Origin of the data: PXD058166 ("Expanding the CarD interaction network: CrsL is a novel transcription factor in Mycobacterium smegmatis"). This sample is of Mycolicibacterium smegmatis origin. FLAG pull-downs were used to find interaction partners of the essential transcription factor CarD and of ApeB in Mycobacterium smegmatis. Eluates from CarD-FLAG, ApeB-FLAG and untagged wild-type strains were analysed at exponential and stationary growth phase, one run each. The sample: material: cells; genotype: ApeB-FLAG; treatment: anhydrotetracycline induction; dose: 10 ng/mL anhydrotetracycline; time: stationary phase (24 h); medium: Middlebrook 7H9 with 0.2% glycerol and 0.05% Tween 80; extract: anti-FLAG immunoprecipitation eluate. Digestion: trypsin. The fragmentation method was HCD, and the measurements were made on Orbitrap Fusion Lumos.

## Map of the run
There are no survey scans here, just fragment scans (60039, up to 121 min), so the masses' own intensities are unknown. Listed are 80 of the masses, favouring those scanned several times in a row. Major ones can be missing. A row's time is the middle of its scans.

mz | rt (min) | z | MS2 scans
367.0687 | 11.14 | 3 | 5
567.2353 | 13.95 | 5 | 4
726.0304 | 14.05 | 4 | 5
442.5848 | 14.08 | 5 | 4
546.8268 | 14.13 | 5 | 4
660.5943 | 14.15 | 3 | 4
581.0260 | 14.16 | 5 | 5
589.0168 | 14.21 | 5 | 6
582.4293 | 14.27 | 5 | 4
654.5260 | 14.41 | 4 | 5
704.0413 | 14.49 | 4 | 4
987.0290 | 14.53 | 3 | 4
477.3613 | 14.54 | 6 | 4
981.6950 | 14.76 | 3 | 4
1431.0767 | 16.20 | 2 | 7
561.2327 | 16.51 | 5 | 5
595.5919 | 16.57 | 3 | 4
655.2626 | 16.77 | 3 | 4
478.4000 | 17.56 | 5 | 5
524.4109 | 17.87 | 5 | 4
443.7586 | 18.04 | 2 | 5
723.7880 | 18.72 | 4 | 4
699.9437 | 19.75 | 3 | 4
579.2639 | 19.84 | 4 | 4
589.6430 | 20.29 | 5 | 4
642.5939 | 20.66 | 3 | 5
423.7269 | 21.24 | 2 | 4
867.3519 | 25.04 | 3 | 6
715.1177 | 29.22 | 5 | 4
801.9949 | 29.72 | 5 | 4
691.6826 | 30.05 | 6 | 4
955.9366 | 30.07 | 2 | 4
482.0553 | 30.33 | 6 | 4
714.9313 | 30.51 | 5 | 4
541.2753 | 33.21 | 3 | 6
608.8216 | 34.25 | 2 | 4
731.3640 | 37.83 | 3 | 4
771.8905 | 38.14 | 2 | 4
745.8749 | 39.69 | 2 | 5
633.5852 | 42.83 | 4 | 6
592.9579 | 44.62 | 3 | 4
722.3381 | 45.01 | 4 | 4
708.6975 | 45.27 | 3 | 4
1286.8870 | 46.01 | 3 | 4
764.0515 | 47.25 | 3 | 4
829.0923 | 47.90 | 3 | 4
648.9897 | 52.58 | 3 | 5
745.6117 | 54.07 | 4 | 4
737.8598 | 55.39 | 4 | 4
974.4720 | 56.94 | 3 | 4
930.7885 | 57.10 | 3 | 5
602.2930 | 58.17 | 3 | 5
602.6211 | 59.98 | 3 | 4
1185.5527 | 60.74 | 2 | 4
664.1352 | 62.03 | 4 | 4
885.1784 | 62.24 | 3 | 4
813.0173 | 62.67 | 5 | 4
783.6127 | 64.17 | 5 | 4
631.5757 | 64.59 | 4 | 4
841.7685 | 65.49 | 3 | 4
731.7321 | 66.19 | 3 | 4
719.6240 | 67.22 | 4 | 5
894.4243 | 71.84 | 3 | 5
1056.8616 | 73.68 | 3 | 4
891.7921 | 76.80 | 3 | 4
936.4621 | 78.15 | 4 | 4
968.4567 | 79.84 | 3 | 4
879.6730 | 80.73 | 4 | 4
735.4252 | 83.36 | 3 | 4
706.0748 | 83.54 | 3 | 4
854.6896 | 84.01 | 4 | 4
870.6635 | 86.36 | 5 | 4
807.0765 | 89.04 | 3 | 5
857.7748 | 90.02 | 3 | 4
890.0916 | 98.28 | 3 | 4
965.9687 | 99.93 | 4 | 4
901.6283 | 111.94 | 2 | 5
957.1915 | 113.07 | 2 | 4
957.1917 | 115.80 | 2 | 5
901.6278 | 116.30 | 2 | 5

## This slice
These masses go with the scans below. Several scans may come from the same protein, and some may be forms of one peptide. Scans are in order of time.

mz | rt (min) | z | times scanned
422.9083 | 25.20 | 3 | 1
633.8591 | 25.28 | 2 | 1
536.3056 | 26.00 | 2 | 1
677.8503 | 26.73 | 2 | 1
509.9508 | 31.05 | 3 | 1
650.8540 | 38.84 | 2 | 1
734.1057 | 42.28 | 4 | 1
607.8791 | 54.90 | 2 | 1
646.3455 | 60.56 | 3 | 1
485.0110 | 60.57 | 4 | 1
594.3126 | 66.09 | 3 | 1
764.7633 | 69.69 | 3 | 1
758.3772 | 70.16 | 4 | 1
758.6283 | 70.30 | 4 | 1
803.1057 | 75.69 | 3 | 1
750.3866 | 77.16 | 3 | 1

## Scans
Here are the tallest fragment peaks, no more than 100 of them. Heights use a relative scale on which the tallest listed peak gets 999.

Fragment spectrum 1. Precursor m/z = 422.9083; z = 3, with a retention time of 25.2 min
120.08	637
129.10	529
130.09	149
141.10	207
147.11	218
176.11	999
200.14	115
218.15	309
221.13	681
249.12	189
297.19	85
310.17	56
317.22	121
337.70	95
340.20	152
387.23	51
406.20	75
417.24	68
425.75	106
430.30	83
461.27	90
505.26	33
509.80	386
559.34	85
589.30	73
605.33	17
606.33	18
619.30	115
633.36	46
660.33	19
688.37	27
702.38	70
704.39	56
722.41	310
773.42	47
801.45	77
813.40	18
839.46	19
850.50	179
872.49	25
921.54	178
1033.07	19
Assigned peaks:
y1 147.11
y2 218.15
y3 317.22
y4 430.30
y5 559.34
y6 722.41
y7 850.50
y7^2 425.75
y8 921.54
y8^2 461.27
y9^2 509.80
y9^3 340.20
b2 249.12
y1-H2O 129.10
y1-NH3 130.09
y2-H2O 200.14
y6-H2O 704.39
y7-NH3^2 417.24
a2 221.13
int. PAK 297.19
int. YEI 406.20
int. YEIV 505.26
int. PAKYE 589.30
int. PAKYEI 702.38
imm. F 120.08
Best hit: FTPAKYEIVAK - 99%
Protein: Hydrolase, alpha/beta fold family protein, putative (MSMEG_1655, A0QSZ4)

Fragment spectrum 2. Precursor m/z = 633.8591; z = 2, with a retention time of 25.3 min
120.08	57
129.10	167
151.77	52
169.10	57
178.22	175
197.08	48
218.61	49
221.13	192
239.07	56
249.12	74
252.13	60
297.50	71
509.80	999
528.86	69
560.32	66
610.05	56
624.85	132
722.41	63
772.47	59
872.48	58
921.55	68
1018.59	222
The same neutral mass as scan 1, at another charge and at about the same time. Shared peaks include that scan's b2, y6 and y9^2.
Assigned peaks:
y6 722.41
y9 1018.59
y9^2 509.80
y10^2 560.32
b2 249.12
y1-H2O 129.10
a2 221.13
precursor-H2O^2 624.85
int. PA 169.10
imm. F 120.08
Best hit: FTPAKYEIVAK - 90%
Protein: Hydrolase, alpha/beta fold family protein, putative (MSMEG_1655, A0QSZ4)

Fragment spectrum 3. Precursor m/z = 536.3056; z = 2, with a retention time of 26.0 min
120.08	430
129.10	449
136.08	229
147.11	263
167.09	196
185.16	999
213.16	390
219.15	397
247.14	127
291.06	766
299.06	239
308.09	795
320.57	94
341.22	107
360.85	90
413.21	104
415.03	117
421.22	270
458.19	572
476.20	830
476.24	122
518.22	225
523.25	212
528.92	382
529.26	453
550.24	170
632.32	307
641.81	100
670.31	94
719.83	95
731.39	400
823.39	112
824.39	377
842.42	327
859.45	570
Assigned peaks:
y1 147.11
y5 632.32
y6 731.39
y7 859.45
b2 213.16
b3 341.22
y1-H2O 129.10
y7-NH3 842.42
y7-H2O^2 421.22
a2 185.16
Best hit: IVQVDQELK - 99%
Protein: UPF0336 protein MSMEG_1340 (MSMEG_1340, A0QS40)

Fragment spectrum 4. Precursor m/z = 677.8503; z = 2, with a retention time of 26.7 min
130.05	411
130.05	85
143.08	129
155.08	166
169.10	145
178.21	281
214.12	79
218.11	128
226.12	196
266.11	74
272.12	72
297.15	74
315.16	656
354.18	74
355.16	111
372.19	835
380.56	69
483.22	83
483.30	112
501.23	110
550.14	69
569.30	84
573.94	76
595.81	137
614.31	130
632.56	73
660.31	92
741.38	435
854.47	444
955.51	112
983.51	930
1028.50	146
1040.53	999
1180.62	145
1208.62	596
Assigned peaks:
y2 218.11
y3 315.16
y4 372.19
y5 501.23
y6 614.31
y9 1028.50
b2 143.08
b3 214.12
b5 483.30
b7 741.38
b8 854.47
b9 983.51
b10 1040.53
b11^2 569.30
b12 1208.62
y1-NH3 130.05
y3-H2O 297.15
y4-H2O 354.18
y4-NH3 355.16
y5-H2O 483.22
b12-H2O^2 595.81
a12 1180.62
int. GP 155.08
int. PA 169.10
int. GPA 226.12
Best hit: AAAIREELEGPAQ - 99%
Protein: Integral membrane protein (MSMEI_5032, I7GDM1)

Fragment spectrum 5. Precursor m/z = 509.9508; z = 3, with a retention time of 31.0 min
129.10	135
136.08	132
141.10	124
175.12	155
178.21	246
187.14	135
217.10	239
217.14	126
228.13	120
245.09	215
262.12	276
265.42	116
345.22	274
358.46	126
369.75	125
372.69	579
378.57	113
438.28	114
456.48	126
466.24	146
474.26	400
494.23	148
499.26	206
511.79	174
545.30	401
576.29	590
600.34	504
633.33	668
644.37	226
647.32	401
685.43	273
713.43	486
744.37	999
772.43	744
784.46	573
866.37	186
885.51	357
Assigned peaks:
y1 175.12
y5 576.29
y6 647.32
y7 744.37
y7^2 372.69
b6 600.34
b7 713.43
b8 784.46
a7 685.43
Best hit: ARTLTGIAPAGGWTR - 90%
Protein: Hydrolase, alpha/beta fold family protein, putative (MSMEG_1655, A0QSZ4)
Probably mixed in: FNAGDHLGAVAEVAR (3+), giving b2 262.12, y3 345.22, y4 474.26, y5 545.30, y6 644.37, y8 772.43, y9 885.51

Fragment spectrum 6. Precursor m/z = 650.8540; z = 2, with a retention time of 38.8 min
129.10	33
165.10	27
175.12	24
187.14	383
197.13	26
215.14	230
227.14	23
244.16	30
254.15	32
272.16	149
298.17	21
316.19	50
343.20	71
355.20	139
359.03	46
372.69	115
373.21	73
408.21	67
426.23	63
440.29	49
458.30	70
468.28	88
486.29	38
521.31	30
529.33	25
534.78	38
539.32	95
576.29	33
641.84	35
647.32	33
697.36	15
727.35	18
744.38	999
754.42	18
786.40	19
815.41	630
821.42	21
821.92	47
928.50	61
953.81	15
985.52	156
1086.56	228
Relative to scan 5, this peptide measures about 227.14 Da lighter. Shared peaks include that scan's y1, y5, y6, y7 and y7^2. Moved by the same mass: scan 5's b6 to 373.21 (b4 here), b7 to 486.29 (b5 here).
Assigned peaks:
y1 175.12
y5 576.29
y6 647.32
y7 744.38
y7^2 372.69
y8 815.41
y8^2 408.21
y9 928.50
y10 985.52
y11 1086.56
b2 215.14
b3 316.19
b4 373.21
b5 486.29
y7-NH3 727.35
y11-H2O^2 534.78
b2-H2O 197.13
b3-H2O 298.17
b4-H2O 355.20
b5-H2O 468.28
b6-H2O 539.32
a2 187.14
a5 458.30
precursor-H2O^2 641.84
int. LTG-H2O 254.15
int. LTG 272.16
int. TGIA 343.20
Best hit: TLTGIAPAGGWTR - 99%
Protein: Hydrolase, alpha/beta fold family protein, putative (MSMEG_1655, A0QSZ4)

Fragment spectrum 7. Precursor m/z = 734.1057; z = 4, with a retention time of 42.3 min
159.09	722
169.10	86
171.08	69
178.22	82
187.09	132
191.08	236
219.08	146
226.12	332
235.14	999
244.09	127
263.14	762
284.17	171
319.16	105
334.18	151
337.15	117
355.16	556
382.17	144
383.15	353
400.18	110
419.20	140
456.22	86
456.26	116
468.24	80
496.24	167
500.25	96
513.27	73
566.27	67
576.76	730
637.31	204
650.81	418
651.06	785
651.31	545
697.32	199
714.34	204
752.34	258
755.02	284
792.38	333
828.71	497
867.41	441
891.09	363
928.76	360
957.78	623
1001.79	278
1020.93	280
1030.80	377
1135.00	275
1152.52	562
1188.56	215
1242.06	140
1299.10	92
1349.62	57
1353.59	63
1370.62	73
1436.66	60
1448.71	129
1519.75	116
Assigned peaks:
y5 500.25
y6 637.31
y6^2 319.16
y7 752.34
y11 1152.52
y11^2 576.76
y13 1370.62
y22^3 792.38
y24^3 867.41
y24^4 650.81
y25^3 891.09
b2 263.14
b3 334.18
y13-NH3 1353.59
a2 235.14
y24^4 isotope 651.06
y24^4 2nd isotope 651.31
Best hit: YVAPQLADTGRYEVFAPTMADHNGGPR - 90%
Protein: Hydrolase, alpha/beta fold family protein, putative (MSMEG_1655, A0QSZ4)

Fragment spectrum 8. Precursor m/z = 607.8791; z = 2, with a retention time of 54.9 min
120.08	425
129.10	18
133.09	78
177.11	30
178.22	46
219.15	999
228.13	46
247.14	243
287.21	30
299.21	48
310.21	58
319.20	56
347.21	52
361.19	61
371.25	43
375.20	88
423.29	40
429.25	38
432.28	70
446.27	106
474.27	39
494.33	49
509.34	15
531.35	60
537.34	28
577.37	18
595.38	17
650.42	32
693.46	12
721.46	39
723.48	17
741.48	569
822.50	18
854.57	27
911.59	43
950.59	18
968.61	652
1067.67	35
Assigned peaks:
y3 319.20
y4 432.28
y5 531.35
y7 741.48
y7^2 371.25
y8 854.57
y9 911.59
y10 968.61
y11 1067.67
b2 247.14
b4 361.19
b5 474.27
y1-H2O 129.10
y7-H2O 723.48
y10-H2O 950.59
a2 219.15
a5 446.27
int. GGL 228.13
int. PIV 310.21
int. LPIV 423.29
int. PIVLA 494.33
int. PIVLAT 595.38
imm. F 120.08
Best hit: FVGGLPIVLATK - 99%
Protein: Hydrolase, alpha/beta fold family protein, putative (MSMEG_1655, A0QSZ4)

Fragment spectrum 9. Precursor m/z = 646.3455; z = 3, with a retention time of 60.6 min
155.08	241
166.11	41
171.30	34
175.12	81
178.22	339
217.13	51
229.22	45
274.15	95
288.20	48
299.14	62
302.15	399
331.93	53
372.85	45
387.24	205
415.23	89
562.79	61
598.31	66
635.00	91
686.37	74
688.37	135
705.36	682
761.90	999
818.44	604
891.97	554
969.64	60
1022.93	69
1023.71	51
Assigned peaks:
y1 175.12
y2^2 166.11
y5 688.37
y9^2 562.79
y10^2 598.31
y12^2 705.36
y13^2 761.90
y14^2 818.44
y15^2 891.97
b2 155.08
b3 302.15
b4 415.23
a3 274.15
a4 387.24
Best hit: GPFLLDVAHLADDIERR - 99%
Protein: Hydrolase, alpha/beta fold family protein, putative (MSMEG_1655, A0QSZ4)

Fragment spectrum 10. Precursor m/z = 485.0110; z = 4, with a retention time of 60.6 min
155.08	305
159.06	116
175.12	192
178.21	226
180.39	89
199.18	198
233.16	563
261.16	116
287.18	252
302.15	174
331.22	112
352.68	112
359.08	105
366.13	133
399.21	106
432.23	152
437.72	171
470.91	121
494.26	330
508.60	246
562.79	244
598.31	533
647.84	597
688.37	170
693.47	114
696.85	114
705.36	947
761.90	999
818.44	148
Same neutral mass as scan 9, in a different charge state and at about the same time. The peaks in common include scan 9's b3, y1, y5, y9^2, y10^2, y12^2, y13^2 and y14^2.
Assigned peaks:
y1 175.12
y2 331.22
y4^2 287.18
y5 688.37
y7^2 437.72
y8^2 494.26
y9^2 562.79
y10^2 598.31
y10^3 399.21
y11^2 647.84
y11^3 432.23
y12^2 705.36
y13^2 761.90
y14^2 818.44
b2 155.08
b3 302.15
y12-NH3^2 696.85
int. FL-CO 233.16
int. FL 261.16
Best hit: GPFLLDVAHLADDIERR - 99%
Protein: Hydrolase, alpha/beta fold family protein, putative (MSMEG_1655, A0QSZ4)

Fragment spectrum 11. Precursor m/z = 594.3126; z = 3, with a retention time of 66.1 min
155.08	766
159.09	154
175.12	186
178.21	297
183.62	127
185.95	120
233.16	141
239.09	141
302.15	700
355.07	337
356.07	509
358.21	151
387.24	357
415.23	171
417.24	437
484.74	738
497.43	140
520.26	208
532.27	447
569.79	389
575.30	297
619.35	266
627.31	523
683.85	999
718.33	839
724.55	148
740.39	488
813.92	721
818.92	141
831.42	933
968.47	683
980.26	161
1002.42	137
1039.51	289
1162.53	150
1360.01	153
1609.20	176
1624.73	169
Against scan 9, this peptide measures about 156.10 Da lighter. Shared peaks include that scan's b2, b3, b4 and y1. Shifted by that mass, divided by the ion's charge: scan 9's y5 to 532.27 (y4 here), y9^2 to 484.74 (y8^2 here), y10^2 to 520.26 (y9^2 here), y12^2 to 627.31 (y11^2 here), y13^2 to 683.85 (y12^2 here).
Assigned peaks:
y1 175.12
y3 417.24
y4 532.27
y6 718.33
y7 831.42
y8 968.47
y8^2 484.74
y9 1039.51
y9^2 520.26
y10^2 569.79
y11^2 627.31
y12^2 683.85
y13^2 740.39
y14^2 813.92
y15^3 575.30
b2 155.08
b3 302.15
b4 415.23
a4 387.24
int. PFL 358.21
Best hit: GPFLLDVAHLADDIER - 99%
Protein: Hydrolase, alpha/beta fold family protein, putative (MSMEG_1655, A0QSZ4)

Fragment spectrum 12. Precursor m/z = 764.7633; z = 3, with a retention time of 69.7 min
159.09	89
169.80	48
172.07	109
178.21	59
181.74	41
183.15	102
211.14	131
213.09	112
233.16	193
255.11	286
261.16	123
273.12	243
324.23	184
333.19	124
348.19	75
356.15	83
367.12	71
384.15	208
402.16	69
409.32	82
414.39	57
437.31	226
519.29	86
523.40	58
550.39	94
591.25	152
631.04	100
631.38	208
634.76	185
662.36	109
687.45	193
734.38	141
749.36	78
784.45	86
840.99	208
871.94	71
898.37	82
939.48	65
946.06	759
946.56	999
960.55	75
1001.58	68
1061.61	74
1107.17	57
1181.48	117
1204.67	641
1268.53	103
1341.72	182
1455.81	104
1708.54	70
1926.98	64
Assigned peaks:
y2 333.19
y4 519.29
y6 734.38
y8 960.55
y10 1204.67
y11 1341.72
y13^2 784.45
y14^2 840.99
y16^2 946.06
b2 172.07
b3 273.12
b4 402.16
y11-H2O^2 662.36
y17-H2O^2 1001.58
b3-H2O 255.11
b4-H2O 384.15
int. PI-CO 183.15
int. PI 211.14
int. FL-CO 233.16
int. FL 261.16
int. PIL 324.23
int. PILL 437.31
int. PILLL 550.39
int. PILLLH 687.45
imm. W 159.09
y16^2 isotope 946.56
Best hit: GNTEPILLLHPFLLSQSVWK - 99%
Protein: Hydrolase, alpha/beta fold family protein, putative (MSMEG_1655, A0QSZ4)

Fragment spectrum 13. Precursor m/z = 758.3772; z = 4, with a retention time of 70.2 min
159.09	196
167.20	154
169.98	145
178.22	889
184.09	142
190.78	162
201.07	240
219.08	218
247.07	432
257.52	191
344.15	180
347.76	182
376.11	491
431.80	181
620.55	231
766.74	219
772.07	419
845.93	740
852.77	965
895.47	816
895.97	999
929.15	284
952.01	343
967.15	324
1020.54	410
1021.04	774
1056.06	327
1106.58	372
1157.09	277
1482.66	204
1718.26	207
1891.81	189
Assigned peaks:
y15^2 845.93
y16^2 895.47
y17^2 952.01
y18^2 1020.54
y19^2 1056.06
y20^2 1106.58
y21^2 1157.09
y23^3 852.77
y26^3 967.15
b2 247.07
b3 376.11
a2 219.08
int. DEV 344.15
imm. W 159.09
y16^2 isotope 895.97
y18^2 isotope 1021.04
Best hit: MDEVGWTTAHIVGNSLGGWVAFELERR - 90%
Protein: Hydrolase, alpha/beta fold family protein, putative (MSMEG_1655, A0QSZ4)

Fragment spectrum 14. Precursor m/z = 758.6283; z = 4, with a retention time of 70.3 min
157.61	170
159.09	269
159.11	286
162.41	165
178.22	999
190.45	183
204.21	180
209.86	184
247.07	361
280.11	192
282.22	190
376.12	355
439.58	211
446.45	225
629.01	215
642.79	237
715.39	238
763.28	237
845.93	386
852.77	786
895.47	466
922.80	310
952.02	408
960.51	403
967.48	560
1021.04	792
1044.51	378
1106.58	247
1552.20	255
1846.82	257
Assigned peaks:
y15^2 845.93
y16^2 895.47
y17^2 952.02
y20^2 1106.58
y23^3 852.77
b2 247.07
b3 376.12
imm. W 159.09
Best hit: MDEVGWTTAHIVGNSLGGWVAFELERR picked at isotope +1 - 90%
Protein: Hydrolase, alpha/beta fold family protein, putative (MSMEG_1655, A0QSZ4)

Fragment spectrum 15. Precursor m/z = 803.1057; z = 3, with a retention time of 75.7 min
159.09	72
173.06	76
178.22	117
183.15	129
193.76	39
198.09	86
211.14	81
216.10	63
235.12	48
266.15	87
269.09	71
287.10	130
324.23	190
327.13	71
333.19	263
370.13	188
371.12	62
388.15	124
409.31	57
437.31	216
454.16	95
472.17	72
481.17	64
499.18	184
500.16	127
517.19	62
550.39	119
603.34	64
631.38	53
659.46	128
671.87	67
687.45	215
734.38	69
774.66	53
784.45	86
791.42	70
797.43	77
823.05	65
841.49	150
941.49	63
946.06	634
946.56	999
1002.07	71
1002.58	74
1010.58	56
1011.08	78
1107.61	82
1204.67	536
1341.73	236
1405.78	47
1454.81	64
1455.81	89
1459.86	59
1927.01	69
Compared with scan 12, this peptide measures about 115.03 Da heavier. The peaks in common include that scan's y2, y6, y10, y11, y13^2 and y16^2. Shifted by that mass: that scan's b2 to 287.10 (b3 here), b3 to 388.15 (b4 here), b4 to 517.19 (b5 here).
Assigned peaks:
y2 333.19
y6 734.38
y9 1107.61
y10 1204.67
y11 1341.73
y12 1454.81
y13^2 784.45
y16^2 946.06
y17^2 1010.58
b2 173.06
b3 287.10
b4 388.15
b5 517.19
y17-NH3^2 1002.07
b3-H2O 269.09
b4-H2O 370.13
b4-NH3 371.12
b5-H2O 499.18
b5-NH3 500.16
precursor-NH3^3 797.43
int. PI-CO 183.15
int. NT-H2O 198.09
int. PI 211.14
int. NT 216.10
int. HP 235.12
int. PIL 324.23
int. PILL 437.31
int. PILLL 550.39
int. PILLLH 687.45
imm. W 159.09
y16^2 isotope 946.56
y17^2 isotope 1011.08
y12 isotope 1455.81
Best hit: DGNTEPILLLHPFLLSQSVWK - 99%
Protein: Hydrolase, alpha/beta fold family protein, putative (MSMEG_1655, A0QSZ4)

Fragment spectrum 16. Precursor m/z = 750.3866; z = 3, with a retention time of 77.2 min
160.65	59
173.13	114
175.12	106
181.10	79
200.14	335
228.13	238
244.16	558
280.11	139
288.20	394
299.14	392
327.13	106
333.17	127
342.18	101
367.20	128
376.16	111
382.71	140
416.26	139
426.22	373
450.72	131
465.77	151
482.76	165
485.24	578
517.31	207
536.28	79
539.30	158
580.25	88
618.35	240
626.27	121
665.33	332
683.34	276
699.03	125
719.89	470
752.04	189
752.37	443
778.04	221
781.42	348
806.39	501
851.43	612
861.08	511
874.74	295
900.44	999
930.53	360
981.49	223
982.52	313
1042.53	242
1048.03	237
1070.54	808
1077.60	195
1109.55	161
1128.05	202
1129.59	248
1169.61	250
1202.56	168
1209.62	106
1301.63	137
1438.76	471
Assigned peaks:
y1 175.12
y4 416.26
y5 517.31
y6 618.35
y7 781.42
y9 981.49
y10 1109.55
b2 228.13
a2 200.14
Best hit: NIITNDAGEIVQEAYTTLAGR - 90%
Protein: UPF0336 protein MSMEG_1340 (MSMEG_1340, A0QS40)

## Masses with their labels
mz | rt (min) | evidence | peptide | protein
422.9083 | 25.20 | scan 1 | FTPAKYEIVAK | Hydrolase, alpha/beta fold family protein, putative (A0QSZ4)
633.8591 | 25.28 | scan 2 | FTPAKYEIVAK | Hydrolase, alpha/beta fold family protein, putative (A0QSZ4)
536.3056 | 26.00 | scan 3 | IVQVDQELK | UPF0336 protein MSMEG_1340 (A0QS40)
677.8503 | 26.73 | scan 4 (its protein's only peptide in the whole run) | AAAIREELEGPAQ | Integral membrane protein (I7GDM1) (rests on one peptide)
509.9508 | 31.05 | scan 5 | ARTLTGIAPAGGWTR | Hydrolase, alpha/beta fold family protein, putative (A0QSZ4)
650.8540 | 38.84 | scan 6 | TLTGIAPAGGWTR | Hydrolase, alpha/beta fold family protein, putative (A0QSZ4)
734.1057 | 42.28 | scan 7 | YVAPQLADTGRYEVFAPTMADHNGGPR | Hydrolase, alpha/beta fold family protein, putative (A0QSZ4)
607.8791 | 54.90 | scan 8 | FVGGLPIVLATK | Hydrolase, alpha/beta fold family protein, putative (A0QSZ4)
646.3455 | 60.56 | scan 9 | GPFLLDVAHLADDIERR | Hydrolase, alpha/beta fold family protein, putative (A0QSZ4)
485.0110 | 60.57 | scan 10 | GPFLLDVAHLADDIERR | Hydrolase, alpha/beta fold family protein, putative (A0QSZ4)
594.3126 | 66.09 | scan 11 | GPFLLDVAHLADDIER | Hydrolase, alpha/beta fold family protein, putative (A0QSZ4)
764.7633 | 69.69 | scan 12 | GNTEPILLLHPFLLSQSVWK | Hydrolase, alpha/beta fold family protein, putative (A0QSZ4)
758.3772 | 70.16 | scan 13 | MDEVGWTTAHIVGNSLGGWVAFELERR | Hydrolase, alpha/beta fold family protein, putative (A0QSZ4)
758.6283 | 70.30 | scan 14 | MDEVGWTTAHIVGNSLGGWVAFELERR picked at isotope +1 | Hydrolase, alpha/beta fold family protein, putative (A0QSZ4)
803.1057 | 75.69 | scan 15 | DGNTEPILLLHPFLLSQSVWK | Hydrolase, alpha/beta fold family protein, putative (A0QSZ4)
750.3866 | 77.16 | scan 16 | NIITNDAGEIVQEAYTTLAGR | UPF0336 protein MSMEG_1340 (A0QS40)

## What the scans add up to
- Scans 1, 2, 5, 6, 7, 8, 9, 10, 11, 12, 13, 14 and 15: 10 peptides of Hydrolase, alpha/beta fold family protein, putative (MSMEG_1655, A0QSZ4). These scans cover residues 13-104 and 107-144 of its 279 residues.
- Scans 3 and 16: 2 peptides of UPF0336 protein MSMEG_1340 (MSMEG_1340, A0QS40). These scans cover residues 84-92 and 125-145 of its 158 residues.